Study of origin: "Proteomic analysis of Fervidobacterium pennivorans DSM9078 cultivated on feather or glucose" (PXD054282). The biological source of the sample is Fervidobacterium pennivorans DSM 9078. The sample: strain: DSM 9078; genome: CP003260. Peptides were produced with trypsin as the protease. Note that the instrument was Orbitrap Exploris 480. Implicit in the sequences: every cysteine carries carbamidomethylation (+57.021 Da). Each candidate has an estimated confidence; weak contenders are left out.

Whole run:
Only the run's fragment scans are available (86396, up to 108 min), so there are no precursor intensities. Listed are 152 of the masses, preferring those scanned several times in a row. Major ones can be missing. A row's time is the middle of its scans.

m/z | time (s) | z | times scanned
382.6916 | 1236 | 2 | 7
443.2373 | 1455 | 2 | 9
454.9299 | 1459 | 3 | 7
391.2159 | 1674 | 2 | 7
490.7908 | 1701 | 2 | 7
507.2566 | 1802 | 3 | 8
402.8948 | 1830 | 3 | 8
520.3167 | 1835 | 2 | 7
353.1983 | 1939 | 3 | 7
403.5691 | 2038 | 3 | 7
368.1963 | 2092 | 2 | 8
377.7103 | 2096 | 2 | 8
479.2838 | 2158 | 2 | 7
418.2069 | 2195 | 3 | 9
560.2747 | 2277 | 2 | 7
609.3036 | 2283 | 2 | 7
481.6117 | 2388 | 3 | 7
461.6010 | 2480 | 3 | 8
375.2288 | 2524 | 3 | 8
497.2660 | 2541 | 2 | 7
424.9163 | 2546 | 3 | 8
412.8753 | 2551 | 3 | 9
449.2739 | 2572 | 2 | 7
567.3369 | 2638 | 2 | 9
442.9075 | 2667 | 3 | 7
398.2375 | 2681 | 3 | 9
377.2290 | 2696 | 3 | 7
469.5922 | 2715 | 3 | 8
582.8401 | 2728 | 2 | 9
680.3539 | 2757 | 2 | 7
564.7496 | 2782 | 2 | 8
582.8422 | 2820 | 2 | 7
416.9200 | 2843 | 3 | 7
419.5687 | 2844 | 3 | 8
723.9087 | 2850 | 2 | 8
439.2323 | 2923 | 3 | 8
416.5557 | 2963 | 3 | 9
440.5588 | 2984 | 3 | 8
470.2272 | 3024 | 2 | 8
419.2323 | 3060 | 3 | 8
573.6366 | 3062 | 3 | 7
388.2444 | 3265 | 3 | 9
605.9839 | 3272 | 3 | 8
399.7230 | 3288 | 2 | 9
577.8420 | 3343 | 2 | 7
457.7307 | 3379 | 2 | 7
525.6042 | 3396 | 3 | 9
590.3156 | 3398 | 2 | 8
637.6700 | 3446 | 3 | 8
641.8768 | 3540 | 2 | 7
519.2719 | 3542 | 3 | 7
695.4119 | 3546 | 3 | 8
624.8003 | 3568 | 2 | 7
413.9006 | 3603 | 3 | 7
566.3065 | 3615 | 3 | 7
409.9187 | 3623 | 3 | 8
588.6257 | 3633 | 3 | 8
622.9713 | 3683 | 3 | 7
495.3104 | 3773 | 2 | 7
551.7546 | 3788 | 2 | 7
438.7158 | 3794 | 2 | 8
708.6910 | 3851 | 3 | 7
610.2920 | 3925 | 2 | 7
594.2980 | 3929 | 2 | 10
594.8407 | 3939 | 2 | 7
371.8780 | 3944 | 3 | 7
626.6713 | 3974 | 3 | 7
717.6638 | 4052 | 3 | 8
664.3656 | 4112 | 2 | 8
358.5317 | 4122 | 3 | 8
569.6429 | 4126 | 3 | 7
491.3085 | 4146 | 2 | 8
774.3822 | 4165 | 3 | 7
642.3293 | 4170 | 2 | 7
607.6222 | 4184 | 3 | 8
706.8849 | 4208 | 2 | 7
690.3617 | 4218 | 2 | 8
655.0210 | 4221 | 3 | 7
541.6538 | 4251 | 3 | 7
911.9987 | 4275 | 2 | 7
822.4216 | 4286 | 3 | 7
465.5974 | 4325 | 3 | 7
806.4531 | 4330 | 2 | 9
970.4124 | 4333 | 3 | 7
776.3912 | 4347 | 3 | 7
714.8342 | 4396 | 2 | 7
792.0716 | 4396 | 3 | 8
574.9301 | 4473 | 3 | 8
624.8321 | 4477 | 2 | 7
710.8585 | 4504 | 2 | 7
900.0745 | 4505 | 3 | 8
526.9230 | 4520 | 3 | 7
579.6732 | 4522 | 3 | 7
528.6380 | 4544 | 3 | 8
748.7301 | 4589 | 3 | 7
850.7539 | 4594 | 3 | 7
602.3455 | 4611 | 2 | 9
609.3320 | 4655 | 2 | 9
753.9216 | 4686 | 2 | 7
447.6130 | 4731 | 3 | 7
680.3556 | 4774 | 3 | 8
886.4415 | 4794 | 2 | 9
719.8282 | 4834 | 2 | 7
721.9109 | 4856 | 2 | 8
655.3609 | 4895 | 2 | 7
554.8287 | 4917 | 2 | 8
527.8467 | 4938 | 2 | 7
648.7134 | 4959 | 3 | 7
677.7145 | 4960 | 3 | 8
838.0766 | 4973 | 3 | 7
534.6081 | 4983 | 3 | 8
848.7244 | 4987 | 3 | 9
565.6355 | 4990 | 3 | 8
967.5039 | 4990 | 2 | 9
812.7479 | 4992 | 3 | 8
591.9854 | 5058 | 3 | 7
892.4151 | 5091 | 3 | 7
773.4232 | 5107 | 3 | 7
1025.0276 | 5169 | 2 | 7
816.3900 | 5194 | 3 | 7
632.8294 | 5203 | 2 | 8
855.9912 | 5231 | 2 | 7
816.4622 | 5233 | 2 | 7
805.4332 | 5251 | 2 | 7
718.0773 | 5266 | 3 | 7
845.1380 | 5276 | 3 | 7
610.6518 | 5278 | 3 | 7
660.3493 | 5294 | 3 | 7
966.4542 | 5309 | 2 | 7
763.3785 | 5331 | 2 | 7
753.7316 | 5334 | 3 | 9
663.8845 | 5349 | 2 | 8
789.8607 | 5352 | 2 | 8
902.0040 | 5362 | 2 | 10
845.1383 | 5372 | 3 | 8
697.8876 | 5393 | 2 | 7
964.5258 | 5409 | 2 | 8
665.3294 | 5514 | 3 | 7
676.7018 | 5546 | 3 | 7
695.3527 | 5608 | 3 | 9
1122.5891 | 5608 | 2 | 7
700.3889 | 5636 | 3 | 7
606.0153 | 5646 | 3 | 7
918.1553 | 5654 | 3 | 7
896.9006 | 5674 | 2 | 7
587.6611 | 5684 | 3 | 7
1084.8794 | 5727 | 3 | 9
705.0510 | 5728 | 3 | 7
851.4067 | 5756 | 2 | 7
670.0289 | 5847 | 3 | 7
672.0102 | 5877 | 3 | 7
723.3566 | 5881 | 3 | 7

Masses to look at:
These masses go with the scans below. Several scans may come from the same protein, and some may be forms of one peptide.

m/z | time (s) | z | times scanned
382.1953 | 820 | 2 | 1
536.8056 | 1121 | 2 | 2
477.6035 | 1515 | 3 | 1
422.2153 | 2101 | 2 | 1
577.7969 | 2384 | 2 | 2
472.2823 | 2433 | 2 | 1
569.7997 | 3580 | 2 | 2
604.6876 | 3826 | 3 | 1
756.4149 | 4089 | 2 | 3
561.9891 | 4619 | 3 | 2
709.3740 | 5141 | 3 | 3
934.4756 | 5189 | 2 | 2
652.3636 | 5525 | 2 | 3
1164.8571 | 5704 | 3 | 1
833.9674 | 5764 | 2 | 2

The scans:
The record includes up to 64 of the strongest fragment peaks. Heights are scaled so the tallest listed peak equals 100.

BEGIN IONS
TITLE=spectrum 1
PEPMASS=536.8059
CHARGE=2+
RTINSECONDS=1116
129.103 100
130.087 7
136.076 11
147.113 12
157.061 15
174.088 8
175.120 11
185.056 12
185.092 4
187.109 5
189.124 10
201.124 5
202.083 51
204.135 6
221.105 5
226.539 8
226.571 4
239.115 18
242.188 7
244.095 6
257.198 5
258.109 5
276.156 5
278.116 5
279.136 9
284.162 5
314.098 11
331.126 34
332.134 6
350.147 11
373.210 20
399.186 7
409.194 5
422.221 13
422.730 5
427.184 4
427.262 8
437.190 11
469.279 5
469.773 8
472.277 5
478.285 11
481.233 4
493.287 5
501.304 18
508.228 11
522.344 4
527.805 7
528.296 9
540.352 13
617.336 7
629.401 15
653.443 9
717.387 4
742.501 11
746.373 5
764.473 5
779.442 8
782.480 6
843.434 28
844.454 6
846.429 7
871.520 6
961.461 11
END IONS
Candidate peptides:
1. SNELKKPSVA | 99%
From: Small ribosomal subunit biogenesis GTPase RsgA (rsgA, H9UEP7)
Assigned peaks: [(202.08, "b2"), (331.13, "b3"), (373.21, "y4"), (501.30, "y5"), (629.40, "y6"), (185.06, "b2-NH3"), (314.10, "b3-NH3"), (189.12, "y2"), (528.30, "prec-NH3 2+"), (174.09, "a2"), (427.26, "y8-H2O 2+"), (779.44, "b7-H2O"), (527.81, "prec-H2O 2+"), (871.52, "y8"), (284.16, "internal PSV"), (493.29, "y9 2+"), (276.16, "y3"), (427.18, "b4-NH3")]

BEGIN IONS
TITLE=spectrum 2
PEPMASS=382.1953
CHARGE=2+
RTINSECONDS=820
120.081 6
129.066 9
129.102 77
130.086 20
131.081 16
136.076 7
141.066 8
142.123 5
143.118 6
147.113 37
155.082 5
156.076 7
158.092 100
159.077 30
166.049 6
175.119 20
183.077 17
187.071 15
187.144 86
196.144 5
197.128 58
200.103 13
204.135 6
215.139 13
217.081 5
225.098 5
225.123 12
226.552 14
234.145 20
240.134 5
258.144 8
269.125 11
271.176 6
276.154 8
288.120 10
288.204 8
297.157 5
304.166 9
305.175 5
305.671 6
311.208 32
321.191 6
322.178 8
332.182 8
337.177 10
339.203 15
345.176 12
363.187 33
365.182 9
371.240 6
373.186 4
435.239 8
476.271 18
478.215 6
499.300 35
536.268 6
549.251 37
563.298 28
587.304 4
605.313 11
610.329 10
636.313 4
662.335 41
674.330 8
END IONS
Candidate peptides:
1. TGEISEK | 99%
From: Small ribosomal subunit biogenesis GTPase RsgA (rsgA, H9UEP7)
Assigned peaks: [(129.10, "y1-H2O"), (662.34, "y6"), (147.11, "y1"), (363.19, "y3"), (159.08, "b2"), (130.09, "y1-NH3"), (476.27, "y4"), (131.08, "a2"), (345.18, "y3-H2O"), (605.31, "y5"), (288.12, "b3"), (276.15, "y2"), (141.07, "b2-H2O"), (258.14, "y2-H2O"), (587.30, "y5-H2O"), (373.19, "prec-H2O 2+")]

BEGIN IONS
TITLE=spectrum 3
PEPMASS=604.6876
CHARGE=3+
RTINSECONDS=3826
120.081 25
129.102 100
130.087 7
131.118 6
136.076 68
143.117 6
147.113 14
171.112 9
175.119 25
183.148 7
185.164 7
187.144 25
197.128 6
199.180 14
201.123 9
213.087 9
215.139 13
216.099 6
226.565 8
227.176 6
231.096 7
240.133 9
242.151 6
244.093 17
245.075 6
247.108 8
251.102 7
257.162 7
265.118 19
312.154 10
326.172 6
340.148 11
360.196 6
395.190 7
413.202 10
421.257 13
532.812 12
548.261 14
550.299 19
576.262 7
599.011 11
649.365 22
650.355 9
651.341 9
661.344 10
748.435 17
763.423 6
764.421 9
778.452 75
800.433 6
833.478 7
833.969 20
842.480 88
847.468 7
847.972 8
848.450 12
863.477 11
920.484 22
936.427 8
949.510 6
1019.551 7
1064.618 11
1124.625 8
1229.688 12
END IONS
Candidate peptides:
1. KQGIRPIVGDVVEFVR | 99%
From: Small ribosomal subunit biogenesis GTPase RsgA (rsgA, H9UEP7)
Assigned peaks: [(842.48, "y15 2+"), (778.45, "y14 2+"), (175.12, "y1"), (120.08, "b2-H2O 2+"), (920.48, "y8"), (649.37, "y5"), (833.97, "y15-NH3 2+"), (550.30, "y4"), (748.44, "y6"), (421.26, "y3"), (1229.69, "y11"), (532.81, "b10 2+"), (599.01, "prec-NH3 3+"), (1064.62, "b10"), (240.13, "b2-NH3"), (171.11, "internal GI"), (1019.55, "y9"), (833.48, "y15-H2O 2+"), (257.16, "b2"), (143.12, "internal GI-CO")]

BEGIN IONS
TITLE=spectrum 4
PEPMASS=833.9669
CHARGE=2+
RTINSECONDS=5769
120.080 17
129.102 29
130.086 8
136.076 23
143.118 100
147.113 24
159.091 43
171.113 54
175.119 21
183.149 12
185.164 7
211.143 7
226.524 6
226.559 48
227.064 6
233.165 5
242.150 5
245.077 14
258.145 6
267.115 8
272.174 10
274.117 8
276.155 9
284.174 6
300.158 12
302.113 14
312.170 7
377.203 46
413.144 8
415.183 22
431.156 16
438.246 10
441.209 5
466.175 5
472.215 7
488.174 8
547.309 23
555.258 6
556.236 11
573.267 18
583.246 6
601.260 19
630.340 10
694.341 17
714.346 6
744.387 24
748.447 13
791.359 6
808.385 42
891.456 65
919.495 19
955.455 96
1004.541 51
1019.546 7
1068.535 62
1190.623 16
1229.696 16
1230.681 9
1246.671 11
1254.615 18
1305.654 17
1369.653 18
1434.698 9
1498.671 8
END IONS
Compared with scan 3, the neutral mass is about 145.12 Da lighter. Shared peaks include that scan's y1, y6, y9 and y11. Shifted by that mass: scan 3's b10 to 919.50 (b9 here).
Candidate peptides:
1. (-17.03)-QGIRPIVGDVVEFVR | 90%
From: Small ribosomal subunit biogenesis GTPase RsgA (rsgA, H9UEP7)
Assigned peaks: [(175.12, "y1"), (919.50, "b9"), (120.08, "F immonium"), (1229.70, "y11"), (748.45, "y6"), (1246.67, "b12"), (438.25, "b4"), (1019.55, "y9")]
Probably mixed in: GIEDWLFNM(+15.99)GITEK [z=2] - y1 147.11, b2 171.11, y2 276.16, b3 300.16, y3 377.20, b4 415.18, y5 547.31, b5 601.26, y6 694.34, b6 714.35, y7 808.39, y8 955.46, y9 1068.54, y10 1254.62, y11 1369.65

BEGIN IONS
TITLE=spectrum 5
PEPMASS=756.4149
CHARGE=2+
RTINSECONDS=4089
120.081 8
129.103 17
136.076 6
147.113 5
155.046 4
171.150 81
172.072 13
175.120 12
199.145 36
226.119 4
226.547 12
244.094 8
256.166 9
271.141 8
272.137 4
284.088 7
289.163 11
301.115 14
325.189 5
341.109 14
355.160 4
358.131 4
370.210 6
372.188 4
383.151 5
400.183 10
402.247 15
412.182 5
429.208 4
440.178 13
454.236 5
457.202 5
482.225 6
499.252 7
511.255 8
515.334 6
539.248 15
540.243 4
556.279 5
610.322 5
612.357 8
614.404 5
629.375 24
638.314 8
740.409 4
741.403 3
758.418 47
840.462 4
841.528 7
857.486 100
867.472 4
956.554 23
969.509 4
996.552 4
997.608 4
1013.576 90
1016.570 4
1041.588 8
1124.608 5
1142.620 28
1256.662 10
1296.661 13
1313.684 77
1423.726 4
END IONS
Candidate peptides:
1. VVGNEGVVENILNR | 99%
From: Small ribosomal subunit biogenesis GTPase RsgA (rsgA, H9UEP7)
Assigned peaks: [(857.49, "y7"), (1013.58, "y9"), (171.15, "a2"), (1313.68, "y12"), (758.42, "y6"), (199.15, "b2"), (1142.62, "y10"), (629.38, "y5"), (956.55, "y8"), (539.25, "b6-NH3"), (402.25, "y3"), (301.12, "internal GNE"), (172.07, "internal GN"), (1296.66, "y12-NH3"), (175.12, "y1"), (289.16, "y2"), (1256.66, "y11"), (400.18, "internal VGNE"), (256.17, "b3"), (271.14, "internal VGN"), (244.09, "internal NE"), (638.31, "b7-NH3"), (499.25, "b5"), (370.21, "b4"), (515.33, "y4"), (482.23, "b5-NH3"), (556.28, "b6"), (1124.61, "y10-H2O"), (840.46, "y7-NH3"), (996.55, "y9-NH3"), (272.14, "y2-NH3"), (740.41, "y6-H2O")]

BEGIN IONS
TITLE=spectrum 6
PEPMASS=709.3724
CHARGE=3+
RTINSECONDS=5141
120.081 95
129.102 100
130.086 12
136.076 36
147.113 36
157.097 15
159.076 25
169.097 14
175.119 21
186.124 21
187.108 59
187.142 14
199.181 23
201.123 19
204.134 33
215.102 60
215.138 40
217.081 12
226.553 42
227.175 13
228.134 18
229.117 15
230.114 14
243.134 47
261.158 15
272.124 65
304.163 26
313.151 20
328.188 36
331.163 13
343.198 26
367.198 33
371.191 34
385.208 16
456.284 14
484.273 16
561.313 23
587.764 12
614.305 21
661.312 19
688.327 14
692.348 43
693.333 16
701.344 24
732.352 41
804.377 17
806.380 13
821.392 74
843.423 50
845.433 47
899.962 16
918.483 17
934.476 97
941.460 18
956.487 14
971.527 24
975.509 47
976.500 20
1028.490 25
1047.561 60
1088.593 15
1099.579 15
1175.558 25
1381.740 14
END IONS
Candidate peptides:
1. VDLLSEEQIQKFESIYGK | 90%
From: Small ribosomal subunit biogenesis GTPase RsgA (rsgA, H9UEP7)
Assigned peaks: [(129.10, "y1-H2O"), (120.08, "F immonium"), (215.10, "b2"), (187.11, "a2"), (843.42, "y7"), (147.11, "y1"), (136.08, "Y immonium"), (328.19, "b3"), (371.19, "internal EQI"), (204.13, "y2"), (367.20, "y3"), (971.53, "y8"), (186.12, "y2-H2O"), (899.96, "y15 2+"), (1099.58, "y9"), (130.09, "y1-NH3")]
Probably mixed in: SAATLGGWMLGINK [z=2] - b2 159.08, b3 230.11, y2 261.16, b4 331.16, y8 918.48, y9 975.51, y10 1088.59

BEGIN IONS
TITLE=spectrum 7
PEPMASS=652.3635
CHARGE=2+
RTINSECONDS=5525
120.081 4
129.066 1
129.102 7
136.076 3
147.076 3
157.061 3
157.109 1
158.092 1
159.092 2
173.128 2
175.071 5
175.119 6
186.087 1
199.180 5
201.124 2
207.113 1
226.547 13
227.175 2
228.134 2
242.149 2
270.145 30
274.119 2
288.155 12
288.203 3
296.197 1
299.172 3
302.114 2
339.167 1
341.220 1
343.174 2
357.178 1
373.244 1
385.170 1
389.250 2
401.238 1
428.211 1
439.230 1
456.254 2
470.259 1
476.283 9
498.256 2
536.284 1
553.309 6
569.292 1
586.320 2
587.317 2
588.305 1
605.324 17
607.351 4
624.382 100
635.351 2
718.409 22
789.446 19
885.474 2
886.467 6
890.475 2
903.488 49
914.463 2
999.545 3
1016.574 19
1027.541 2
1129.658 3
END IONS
Candidate peptides:
1. SSLLNALESTLR | 99%
From: Small ribosomal subunit biogenesis GTPase RsgA (rsgA, H9UEP7)
Assigned peaks: [(903.49, "y8"), (270.15, "b3-H2O"), (718.41, "y6"), (1016.57, "y9"), (789.45, "y7"), (605.32, "y5"), (288.16, "b3"), (476.28, "y4"), (175.12, "y1"), (886.47, "y8-NH3"), (199.18, "internal LL-CO"), (175.07, "b2"), (999.55, "y9-NH3"), (1129.66, "y10"), (288.20, "y2"), (147.08, "a2"), (299.17, "internal LNA"), (157.06, "b2-H2O"), (498.26, "b5-NH3"), (228.13, "internal LN"), (227.18, "internal LL"), (201.12, "internal SL"), (587.32, "y5-H2O"), (173.13, "internal SL-CO"), (389.25, "y3"), (586.32, "b6"), (885.47, "y8-H2O"), (401.24, "b4"), (186.09, "internal NA"), (373.24, "a4"), (569.29, "b6-NH3"), (157.11, "y1-H2O"), (341.22, "internal LLN"), (428.21, "internal NALE"), (158.09, "y1-NH3")]

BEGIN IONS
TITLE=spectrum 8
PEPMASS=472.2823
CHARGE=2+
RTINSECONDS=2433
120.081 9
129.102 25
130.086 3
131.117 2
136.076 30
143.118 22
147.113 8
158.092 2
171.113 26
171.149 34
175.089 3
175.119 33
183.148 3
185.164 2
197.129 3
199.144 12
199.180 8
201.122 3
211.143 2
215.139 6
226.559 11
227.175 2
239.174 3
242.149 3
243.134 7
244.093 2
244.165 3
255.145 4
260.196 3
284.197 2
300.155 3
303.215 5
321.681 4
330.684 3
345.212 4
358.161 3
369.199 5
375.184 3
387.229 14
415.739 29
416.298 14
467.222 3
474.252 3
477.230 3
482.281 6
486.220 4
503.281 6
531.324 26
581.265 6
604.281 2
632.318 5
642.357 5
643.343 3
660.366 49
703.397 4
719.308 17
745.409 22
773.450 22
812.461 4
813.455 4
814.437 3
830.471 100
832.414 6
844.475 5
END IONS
Candidate peptides:
1. IGLEDLKR | 99%
From: Small ribosomal subunit biogenesis GTPase RsgA (rsgA, H9UEP7)
Assigned peaks: [(830.47, "y7"), (660.37, "y5"), (175.12, "y1"), (415.74, "y7 2+"), (531.32, "y4"), (171.11, "b2"), (143.12, "a2"), (773.45, "y6"), (416.30, "y3"), (387.23, "y6 2+"), (243.13, "internal LE"), (215.14, "internal LE-CO"), (303.22, "y2"), (642.36, "y5-H2O"), (321.68, "y5-H2O 2+"), (812.46, "y7-H2O"), (330.68, "y5 2+"), (358.16, "internal LED"), (643.34, "y5-NH3"), (300.16, "internal GLE"), (284.20, "b3"), (158.09, "y1-NH3")]

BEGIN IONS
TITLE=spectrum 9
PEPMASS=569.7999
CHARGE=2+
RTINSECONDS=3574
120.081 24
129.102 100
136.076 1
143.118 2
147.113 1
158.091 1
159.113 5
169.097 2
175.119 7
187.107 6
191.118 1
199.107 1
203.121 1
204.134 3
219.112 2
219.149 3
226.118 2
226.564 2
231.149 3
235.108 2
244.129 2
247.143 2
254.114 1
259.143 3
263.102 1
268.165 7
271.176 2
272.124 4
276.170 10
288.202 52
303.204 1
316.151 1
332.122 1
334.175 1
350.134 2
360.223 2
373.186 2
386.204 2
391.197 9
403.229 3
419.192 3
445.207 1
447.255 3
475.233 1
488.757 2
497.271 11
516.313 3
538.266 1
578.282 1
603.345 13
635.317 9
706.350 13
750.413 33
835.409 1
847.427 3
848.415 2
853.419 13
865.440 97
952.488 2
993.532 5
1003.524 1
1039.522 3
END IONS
Candidate peptides:
1. VSVFAGMSGVGK | 99%
From: Small ribosomal subunit biogenesis GTPase RsgA (rsgA, H9UEP7)
Assigned peaks: [(129.10, "y1-H2O"), (120.08, "F immonium"), (706.35, "y8"), (853.42, "y9"), (635.32, "y7"), (268.17, "b3-H2O"), (187.11, "b2"), (159.11, "a2"), (447.26, "y5"), (204.13, "y2"), (1039.52, "y11"), (360.22, "y4"), (952.49, "y10"), (169.10, "b2-H2O"), (303.20, "y3"), (835.41, "y9-H2O"), (147.11, "y1")]

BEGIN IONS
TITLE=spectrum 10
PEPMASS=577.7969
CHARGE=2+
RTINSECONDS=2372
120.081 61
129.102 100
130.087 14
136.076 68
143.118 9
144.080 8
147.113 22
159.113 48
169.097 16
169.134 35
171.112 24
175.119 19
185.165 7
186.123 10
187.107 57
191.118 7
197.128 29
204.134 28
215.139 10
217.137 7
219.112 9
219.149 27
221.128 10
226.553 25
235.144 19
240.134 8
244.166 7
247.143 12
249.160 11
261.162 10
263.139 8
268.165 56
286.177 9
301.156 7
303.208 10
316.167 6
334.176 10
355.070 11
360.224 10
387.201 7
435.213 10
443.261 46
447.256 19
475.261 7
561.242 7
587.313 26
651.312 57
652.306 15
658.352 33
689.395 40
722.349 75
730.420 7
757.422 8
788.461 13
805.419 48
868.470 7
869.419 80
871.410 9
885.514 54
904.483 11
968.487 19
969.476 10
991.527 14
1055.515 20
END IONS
Relative to scan 9, the neutral mass is about 15.99 Da heavier. Shared peaks include that scan's b2, y1, y2, y4 and y5. Shifted by that mass: scan 9's y7 to 651.31, y8 to 722.35, y9 to 869.42, y10 to 968.49, y11 to 1055.52.
Candidate peptides:
1. VSVFAGM(+15.99)SGVGK | 99%
From: Small ribosomal subunit biogenesis GTPase RsgA (rsgA, H9UEP7)
Assigned peaks: [(129.10, "y1-H2O"), (869.42, "y9"), (722.35, "y8"), (120.08, "F immonium"), (187.11, "b2"), (651.31, "y7"), (268.17, "b3-H2O"), (159.11, "a2"), (805.42, "y9-CH4SO"), (658.35, "y8-CH4SO"), (204.13, "y2"), (219.15, "internal VF-CO"), (587.31, "y7-CH4SO"), (147.11, "y1"), (1055.52, "y11"), (968.49, "y10"), (447.26, "y5"), (169.10, "b2-H2O"), (130.09, "y1-NH3"), (247.14, "internal VF"), (904.48, "y10-CH4SO"), (334.18, "internal SVF"), (186.12, "y2-H2O"), (435.21, "y9 2+"), (360.22, "y4"), (219.11, "internal FA"), (286.18, "b3"), (191.12, "internal FA-CO"), (316.17, "internal SVF-H2O")]

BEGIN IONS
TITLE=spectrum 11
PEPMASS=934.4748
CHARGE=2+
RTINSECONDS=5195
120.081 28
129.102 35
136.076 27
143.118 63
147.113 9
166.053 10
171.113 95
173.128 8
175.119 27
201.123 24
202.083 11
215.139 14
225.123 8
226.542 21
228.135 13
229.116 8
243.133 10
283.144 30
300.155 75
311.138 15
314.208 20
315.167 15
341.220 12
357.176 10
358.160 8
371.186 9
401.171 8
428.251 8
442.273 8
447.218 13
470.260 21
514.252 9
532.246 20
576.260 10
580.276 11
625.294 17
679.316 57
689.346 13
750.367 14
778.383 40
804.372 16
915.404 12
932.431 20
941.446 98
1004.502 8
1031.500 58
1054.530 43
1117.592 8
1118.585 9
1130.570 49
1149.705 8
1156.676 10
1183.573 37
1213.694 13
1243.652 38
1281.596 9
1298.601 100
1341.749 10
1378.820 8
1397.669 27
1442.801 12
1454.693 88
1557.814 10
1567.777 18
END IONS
Candidate peptides:
1. FYSNLLVVQDLENGEK | 99%
From: Small ribosomal subunit biogenesis GTPase RsgA (rsgA, H9UEP7)
Assigned peaks: [(1031.50, "y9"), (1130.57, "y10"), (1243.65, "y11"), (129.10, "y1-H2O"), (283.14, "a2"), (120.08, "F immonium"), (136.08, "Y immonium"), (932.43, "y8"), (625.29, "b5"), (804.37, "y7"), (311.14, "b2"), (315.17, "y3-H2O"), (689.35, "y6"), (447.22, "y4"), (915.40, "y8-NH3"), (341.22, "internal NLL"), (576.26, "y5"), (357.18, "internal QDL"), (1557.81, "y14"), (147.11, "y1"), (428.25, "internal SNLL"), (358.16, "internal DLE")]
Probably mixed in: AVELGVDEIYVFNNER [z=2] - b2 171.11, y1 175.12, b3 300.16, b5 470.26, y4 532.25, y5 679.32, y6 778.38, y7 941.45, y8 1054.53, y9 1183.57, y10 1298.60, y11 1397.67, y12 1454.69, y13 1567.78

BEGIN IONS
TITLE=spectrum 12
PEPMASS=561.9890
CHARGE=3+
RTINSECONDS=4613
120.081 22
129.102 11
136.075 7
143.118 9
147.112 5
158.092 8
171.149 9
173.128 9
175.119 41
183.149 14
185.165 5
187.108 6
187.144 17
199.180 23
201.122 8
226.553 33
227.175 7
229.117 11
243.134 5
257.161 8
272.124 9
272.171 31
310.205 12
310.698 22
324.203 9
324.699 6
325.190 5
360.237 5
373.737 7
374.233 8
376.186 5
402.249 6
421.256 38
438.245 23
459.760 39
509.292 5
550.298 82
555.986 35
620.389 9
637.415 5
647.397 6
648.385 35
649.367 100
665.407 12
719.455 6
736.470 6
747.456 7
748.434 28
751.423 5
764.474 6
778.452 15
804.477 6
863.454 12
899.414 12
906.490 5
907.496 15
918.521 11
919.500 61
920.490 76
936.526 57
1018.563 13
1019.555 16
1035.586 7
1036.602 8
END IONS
Compared with scan 4, this peptide measures about 17.03 Da heavier. Shared peaks include that scan's y1, y6 and y9. Shifted by that mass: that scan's b9 to 936.53.
Candidate peptides:
1. QGIRPIVGDVVEFVR | 99%
From: Small ribosomal subunit biogenesis GTPase RsgA (rsgA, H9UEP7)
Assigned peaks: [(649.37, "y5"), (550.30, "y4"), (920.49, "y8"), (919.50, "b9-NH3"), (936.53, "b9"), (175.12, "y1"), (459.76, "b9-H2O 2+"), (421.26, "y3"), (648.39, "b6-NH3"), (555.99, "prec-H2O 3+"), (748.43, "y6"), (438.25, "b4-NH3"), (120.08, "F immonium"), (1019.56, "y9"), (778.45, "y14 2+"), (1018.56, "b10-NH3"), (863.45, "y7"), (665.41, "b6"), (918.52, "b9-H2O"), (229.12, "internal VE"), (272.12, "internal VGD"), (324.20, "b6-H2O 2+"), (374.23, "b7-NH3 2+"), (158.09, "a2"), (201.12, "internal VE-CO"), (257.16, "y2-NH3"), (373.74, "b7-H2O 2+"), (747.46, "b7-NH3"), (1035.59, "b10"), (764.47, "b7"), (647.40, "b6-H2O"), (804.48, "b8-NH3"), (324.70, "b6-NH3 2+"), (402.25, "b8-H2O 2+"), (325.19, "y5 2+"), (509.29, "b10-H2O 2+"), (376.19, "internal VEF"), (637.42, "a6")]

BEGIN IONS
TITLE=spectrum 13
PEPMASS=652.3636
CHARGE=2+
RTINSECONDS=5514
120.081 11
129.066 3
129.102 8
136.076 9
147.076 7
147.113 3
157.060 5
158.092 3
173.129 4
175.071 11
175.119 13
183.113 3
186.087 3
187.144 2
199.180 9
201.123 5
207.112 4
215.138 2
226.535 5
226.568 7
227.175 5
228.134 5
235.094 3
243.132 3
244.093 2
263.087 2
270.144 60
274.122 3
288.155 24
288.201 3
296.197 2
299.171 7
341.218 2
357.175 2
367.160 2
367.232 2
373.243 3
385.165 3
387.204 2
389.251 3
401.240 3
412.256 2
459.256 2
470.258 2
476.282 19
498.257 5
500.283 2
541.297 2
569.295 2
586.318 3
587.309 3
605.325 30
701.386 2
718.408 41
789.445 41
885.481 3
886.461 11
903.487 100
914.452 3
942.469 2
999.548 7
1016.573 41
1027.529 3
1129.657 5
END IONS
Same precursor as scan 7 and at about the same time. The peaks in common include scan 7's y3, y4, y5, y6, y7, y8, y9 and y10.
Candidate peptides:
1. SSLLNALESTLR | 99%
From: Small ribosomal subunit biogenesis GTPase RsgA (rsgA, H9UEP7)
Assigned peaks: [(903.49, "y8"), (270.14, "b3-H2O"), (718.41, "y6"), (789.45, "y7"), (1016.57, "y9"), (605.33, "y5"), (288.16, "b3"), (476.28, "y4"), (175.12, "y1"), (175.07, "b2"), (886.46, "y8-NH3"), (199.18, "internal LL-CO"), (999.55, "y9-NH3"), (147.08, "a2"), (299.17, "internal LNA"), (1129.66, "y10"), (228.13, "internal LN"), (201.12, "internal SL"), (498.26, "b5-NH3"), (157.06, "b2-H2O"), (227.18, "internal LL"), (173.13, "internal SL-CO"), (373.24, "a4"), (587.31, "y5-H2O"), (885.48, "y8-H2O"), (401.24, "b4"), (243.13, "internal LE"), (158.09, "y1-NH3"), (186.09, "internal NA"), (586.32, "b6"), (288.20, "y2"), (389.25, "y3"), (183.11, "internal SL-H2O"), (569.30, "b6-NH3"), (215.14, "internal TL"), (412.26, "internal LLNA"), (341.22, "internal LLN"), (459.26, "y4-NH3"), (701.39, "y6-NH3"), (187.14, "internal TL-CO")]

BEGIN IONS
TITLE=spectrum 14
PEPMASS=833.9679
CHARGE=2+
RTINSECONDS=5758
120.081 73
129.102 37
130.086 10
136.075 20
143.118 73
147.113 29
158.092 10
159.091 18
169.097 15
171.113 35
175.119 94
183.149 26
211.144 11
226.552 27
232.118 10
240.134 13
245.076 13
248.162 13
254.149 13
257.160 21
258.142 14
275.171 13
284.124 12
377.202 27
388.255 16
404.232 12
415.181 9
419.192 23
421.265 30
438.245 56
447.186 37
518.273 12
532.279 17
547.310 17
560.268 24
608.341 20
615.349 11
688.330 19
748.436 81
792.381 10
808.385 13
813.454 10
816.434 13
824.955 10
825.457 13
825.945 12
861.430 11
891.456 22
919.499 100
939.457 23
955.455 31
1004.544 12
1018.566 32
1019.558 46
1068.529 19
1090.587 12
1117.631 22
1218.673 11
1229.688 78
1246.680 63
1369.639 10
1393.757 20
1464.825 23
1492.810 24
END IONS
Same precursor as scan 4 and at about the same time. Recurring here: scan 4's b4, b9, b12, y1, y6, y9 and y11.
Candidate peptides:
1. (-17.03)-QGIRPIVGDVVEFVR | 99%
From: Small ribosomal subunit biogenesis GTPase RsgA (rsgA, H9UEP7)
Assigned peaks: [(919.50, "b9"), (175.12, "y1"), (748.44, "y6"), (1229.69, "y11"), (120.08, "F immonium"), (1246.68, "b12"), (438.25, "b4"), (1019.56, "y9"), (1018.57, "b10"), (183.15, "internal PI-CO"), (1492.81, "b14"), (1464.83, "a14"), (1117.63, "b11"), (257.16, "y2-NH3"), (1393.76, "b13"), (825.46, "prec-NH3 2+"), (254.15, "a3"), (518.27, "b5-NH3"), (404.23, "y3-NH3"), (615.35, "y11 2+"), (211.14, "internal PI"), (158.09, "y1-NH3"), (824.96, "prec-H2O 2+")]
Probably mixed in: GIEDWLFNM(+15.99)GITEK [z=2] - y1 147.11, b2 171.11, y3 377.20, b4 415.18, y5 547.31, y7 808.39, y8 955.46, y11 1369.64

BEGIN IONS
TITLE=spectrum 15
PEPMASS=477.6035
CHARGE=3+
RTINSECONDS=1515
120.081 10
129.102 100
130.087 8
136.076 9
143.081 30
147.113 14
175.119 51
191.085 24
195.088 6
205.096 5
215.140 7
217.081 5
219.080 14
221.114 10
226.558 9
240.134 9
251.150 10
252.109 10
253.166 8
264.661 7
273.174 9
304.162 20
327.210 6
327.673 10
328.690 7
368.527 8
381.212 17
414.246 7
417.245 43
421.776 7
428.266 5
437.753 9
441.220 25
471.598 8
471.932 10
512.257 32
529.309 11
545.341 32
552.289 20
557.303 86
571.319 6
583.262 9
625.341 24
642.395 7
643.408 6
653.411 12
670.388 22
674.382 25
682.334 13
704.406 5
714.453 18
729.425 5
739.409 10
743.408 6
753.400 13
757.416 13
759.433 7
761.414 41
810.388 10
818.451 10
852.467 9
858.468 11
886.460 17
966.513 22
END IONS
Candidate peptides:
1. LRTGEISEKLER | 99%
From: Small ribosomal subunit biogenesis GTPase RsgA (rsgA, H9UEP7)
Assigned peaks: [(557.30, "b5"), (175.12, "y1"), (417.25, "y3"), (761.41, "y6"), (545.34, "y4"), (674.38, "y5"), (670.39, "b6"), (304.16, "y2"), (381.21, "y6 2+"), (886.46, "b8"), (757.42, "b7"), (529.31, "a5"), (858.47, "a8"), (471.93, "prec-NH3 3+"), (739.41, "b7-H2O"), (437.75, "y7 2+"), (273.17, "y4 2+"), (471.60, "prec-H2O 3+"), (253.17, "b2-NH3"), (642.40, "a6"), (328.69, "y5-H2O 2+"), (264.66, "y4-NH3 2+"), (743.41, "y6-H2O"), (729.43, "a7"), (428.27, "b4"), (217.08, "internal SE")]

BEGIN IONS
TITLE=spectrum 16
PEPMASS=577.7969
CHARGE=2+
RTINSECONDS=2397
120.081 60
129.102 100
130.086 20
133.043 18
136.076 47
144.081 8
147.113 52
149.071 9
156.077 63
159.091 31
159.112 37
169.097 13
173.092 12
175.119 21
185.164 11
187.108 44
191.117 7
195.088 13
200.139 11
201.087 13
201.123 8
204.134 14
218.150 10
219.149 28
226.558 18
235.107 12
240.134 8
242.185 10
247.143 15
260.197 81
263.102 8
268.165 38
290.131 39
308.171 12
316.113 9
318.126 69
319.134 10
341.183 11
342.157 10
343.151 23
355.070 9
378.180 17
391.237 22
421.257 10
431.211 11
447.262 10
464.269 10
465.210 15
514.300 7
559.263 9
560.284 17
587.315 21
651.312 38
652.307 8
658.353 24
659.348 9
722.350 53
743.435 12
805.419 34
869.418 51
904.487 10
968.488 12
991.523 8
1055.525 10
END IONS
The same precursor as scan 10 and at about the same time. The peaks in common include that scan's b2, y1, y2, y7, y8, y9, y10 and y11.
Candidate peptides:
1. VSVFAGM(+15.99)SGVGK | 99%
From: Small ribosomal subunit biogenesis GTPase RsgA (rsgA, H9UEP7)
Assigned peaks: [(129.10, "y1-H2O"), (120.08, "F immonium"), (722.35, "y8"), (147.11, "y1"), (869.42, "y9"), (187.11, "b2"), (268.17, "b3-H2O"), (651.31, "y7"), (159.11, "a2"), (805.42, "y9-CH4SO"), (658.35, "y8-CH4SO"), (587.32, "y7-CH4SO"), (130.09, "y1-NH3"), (204.13, "y2"), (169.10, "b2-H2O"), (968.49, "y10"), (1055.53, "y11"), (904.49, "y10-CH4SO"), (991.52, "y11-CH4SO")]

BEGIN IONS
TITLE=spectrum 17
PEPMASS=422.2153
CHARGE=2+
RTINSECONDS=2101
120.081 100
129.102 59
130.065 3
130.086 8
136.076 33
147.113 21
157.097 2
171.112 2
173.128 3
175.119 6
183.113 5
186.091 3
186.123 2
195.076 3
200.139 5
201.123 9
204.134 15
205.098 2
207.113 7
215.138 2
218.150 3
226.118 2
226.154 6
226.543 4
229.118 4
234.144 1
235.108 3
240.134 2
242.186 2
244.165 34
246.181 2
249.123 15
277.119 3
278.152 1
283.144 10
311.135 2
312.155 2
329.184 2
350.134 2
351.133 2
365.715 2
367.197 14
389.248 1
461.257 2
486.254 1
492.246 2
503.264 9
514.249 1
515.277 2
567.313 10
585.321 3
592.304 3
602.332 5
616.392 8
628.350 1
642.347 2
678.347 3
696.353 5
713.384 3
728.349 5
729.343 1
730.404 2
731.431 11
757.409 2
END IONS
Compared with scan 6, the neutral mass is about 1282.68 Da lighter. The peaks in common include that scan's y1, y2 and y3.
Candidate peptides:
1. FESIYGK | 99%
From: Small ribosomal subunit biogenesis GTPase RsgA (rsgA, H9UEP7)
Assigned peaks: [(120.08, "F immonium"), (129.10, "y1-H2O"), (136.08, "Y immonium"), (147.11, "y1"), (204.13, "y2"), (249.12, "a2"), (367.20, "y3"), (567.31, "y5"), (201.12, "internal SI"), (130.09, "y1-NH3"), (696.35, "y6"), (183.11, "internal SI-H2O"), (277.12, "b2"), (678.35, "y6-H2O"), (173.13, "internal SI-CO"), (186.12, "y2-H2O")]

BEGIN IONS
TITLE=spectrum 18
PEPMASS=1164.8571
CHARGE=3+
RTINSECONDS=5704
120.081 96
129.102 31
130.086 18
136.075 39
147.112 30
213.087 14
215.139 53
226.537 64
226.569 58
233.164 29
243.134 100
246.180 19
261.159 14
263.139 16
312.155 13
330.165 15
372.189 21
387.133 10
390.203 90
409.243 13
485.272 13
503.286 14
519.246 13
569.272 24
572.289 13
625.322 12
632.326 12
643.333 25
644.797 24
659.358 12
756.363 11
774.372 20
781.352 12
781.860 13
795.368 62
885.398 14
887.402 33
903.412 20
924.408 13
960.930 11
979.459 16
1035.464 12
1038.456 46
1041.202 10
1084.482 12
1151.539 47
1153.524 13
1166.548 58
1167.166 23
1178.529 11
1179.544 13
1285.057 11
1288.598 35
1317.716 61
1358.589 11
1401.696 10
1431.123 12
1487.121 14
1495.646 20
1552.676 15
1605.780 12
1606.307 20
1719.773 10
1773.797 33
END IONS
Candidate peptides:
1. ELFIEFENDKCFFPDCLHLNEPECYVK | 99%
From: Small ribosomal subunit biogenesis GTPase RsgA (rsgA, H9UEP7)
Assigned peaks: [(243.13, "b2"), (120.08, "F immonium"), (390.20, "b3"), (795.37, "y6"), (215.14, "a2"), (1151.54, "y9"), (1038.46, "y8"), (136.08, "Y immonium"), (1288.60, "y10"), (887.40, "y14 2+"), (1773.80, "y14"), (129.10, "y1-H2O"), (147.11, "y1"), (233.16, "internal LF-CO"), (644.80, "y10 2+"), (569.27, "y4"), (372.19, "b3-H2O"), (1495.65, "y23 2+"), (246.18, "y2"), (130.09, "y1-NH3"), (263.14, "internal YV"), (503.29, "b4"), (213.09, "internal PD"), (261.16, "internal LF"), (1487.12, "y23-NH3 2+"), (409.24, "y3"), (781.86, "y12 2+ isotope"), (519.25, "internal IEFE"), (485.27, "b4-H2O"), (924.41, "y7"), (781.35, "y12 2+"), (1431.12, "y22 2+"), (632.33, "b5"), (960.93, "y15 2+"), (1178.53, "y18 2+"), (387.13, "internal PEC"), (1719.77, "b13"), (1401.70, "y11")]

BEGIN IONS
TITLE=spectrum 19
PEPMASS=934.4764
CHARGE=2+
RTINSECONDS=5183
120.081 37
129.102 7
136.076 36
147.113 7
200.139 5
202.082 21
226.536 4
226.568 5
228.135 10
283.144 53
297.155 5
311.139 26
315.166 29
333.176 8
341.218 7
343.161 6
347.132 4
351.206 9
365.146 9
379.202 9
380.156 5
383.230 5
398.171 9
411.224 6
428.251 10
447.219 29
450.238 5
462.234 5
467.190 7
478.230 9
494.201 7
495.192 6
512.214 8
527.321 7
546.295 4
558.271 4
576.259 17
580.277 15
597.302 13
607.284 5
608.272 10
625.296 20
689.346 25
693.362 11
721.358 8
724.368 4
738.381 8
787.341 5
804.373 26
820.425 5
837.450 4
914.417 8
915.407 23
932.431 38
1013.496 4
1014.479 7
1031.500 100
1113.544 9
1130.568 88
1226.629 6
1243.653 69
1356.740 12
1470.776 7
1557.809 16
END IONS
The same precursor as scan 11 and at about the same time. The peaks in common include that scan's y5, y6, y7, y8, y9, y10, y11 and y14.
Candidate peptides:
1. FYSNLLVVQDLENGEK | 99%
From: Small ribosomal subunit biogenesis GTPase RsgA (rsgA, H9UEP7)
Assigned peaks: [(1031.50, "y9"), (1130.57, "y10"), (1243.65, "y11"), (283.14, "a2"), (932.43, "y8"), (120.08, "F immonium"), (136.08, "Y immonium"), (315.17, "y3-H2O"), (447.22, "y4"), (804.37, "y7"), (311.14, "b2"), (689.35, "y6"), (915.41, "y8-NH3"), (202.08, "internal SN"), (625.30, "b5"), (576.26, "y5"), (1557.81, "y14"), (597.30, "a5"), (1356.74, "y12"), (428.25, "internal SNLL"), (228.14, "internal NL"), (608.27, "b5-NH3"), (1113.54, "y10-NH3"), (365.15, "internal YSN"), (478.23, "internal YSNL"), (398.17, "b3"), (721.36, "b6-NH3"), (333.18, "y3"), (512.21, "b4"), (738.38, "b6"), (914.42, "y8-H2O"), (494.20, "b4-H2O"), (341.22, "internal NLL"), (147.11, "y1"), (129.10, "y1-H2O"), (1470.78, "y13"), (1014.48, "y9-NH3"), (343.16, "internal VQD"), (495.19, "b4-NH3"), (1226.63, "y11-NH3"), (200.14, "internal NL-CO"), (380.16, "b3-H2O"), (820.43, "b7-NH3"), (787.34, "y7-NH3"), (607.28, "b5-H2O"), (837.45, "b7"), (1013.50, "y9-H2O"), (347.13, "internal YSN-H2O")]

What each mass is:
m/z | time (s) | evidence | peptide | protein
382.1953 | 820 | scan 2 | TGEISEK | rsgA
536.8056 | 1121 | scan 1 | SNELKKPSVA | rsgA
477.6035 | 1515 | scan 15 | LRTGEISEKLER | rsgA
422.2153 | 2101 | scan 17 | FESIYGK | rsgA
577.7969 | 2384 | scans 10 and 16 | VSVFAGM(+15.99)SGVGK | rsgA
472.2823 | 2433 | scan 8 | IGLEDLKR | rsgA
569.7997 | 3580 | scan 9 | VSVFAGMSGVGK | rsgA
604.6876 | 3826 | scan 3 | KQGIRPIVGDVVEFVR | rsgA
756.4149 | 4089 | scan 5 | VVGNEGVVENILNR | rsgA
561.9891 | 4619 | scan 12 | QGIRPIVGDVVEFVR | rsgA
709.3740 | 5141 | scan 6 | VDLLSEEQIQKFESIYGK | rsgA
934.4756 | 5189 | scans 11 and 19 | FYSNLLVVQDLENGEK | rsgA
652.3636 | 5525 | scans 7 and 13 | SSLLNALESTLR | rsgA
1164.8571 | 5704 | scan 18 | ELFIEFENDKCFFPDCLHLNEPECYVK | rsgA
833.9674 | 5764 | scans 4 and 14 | (-17.03)-QGIRPIVGDVVEFVR | rsgA

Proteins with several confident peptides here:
- Scans 1, 2, 3, 4, 5, 6, 7, 8, 9, 10, 11, 12, 13, 14, 15, 16, 17, 18 and 19: 13 peptides of Small ribosomal subunit biogenesis GTPase RsgA (rsgA, H9UEP7). These scans cover residues 13-28, 39-78, 120-137, 150-157, 163-198 and 238-264 of its 295 residues.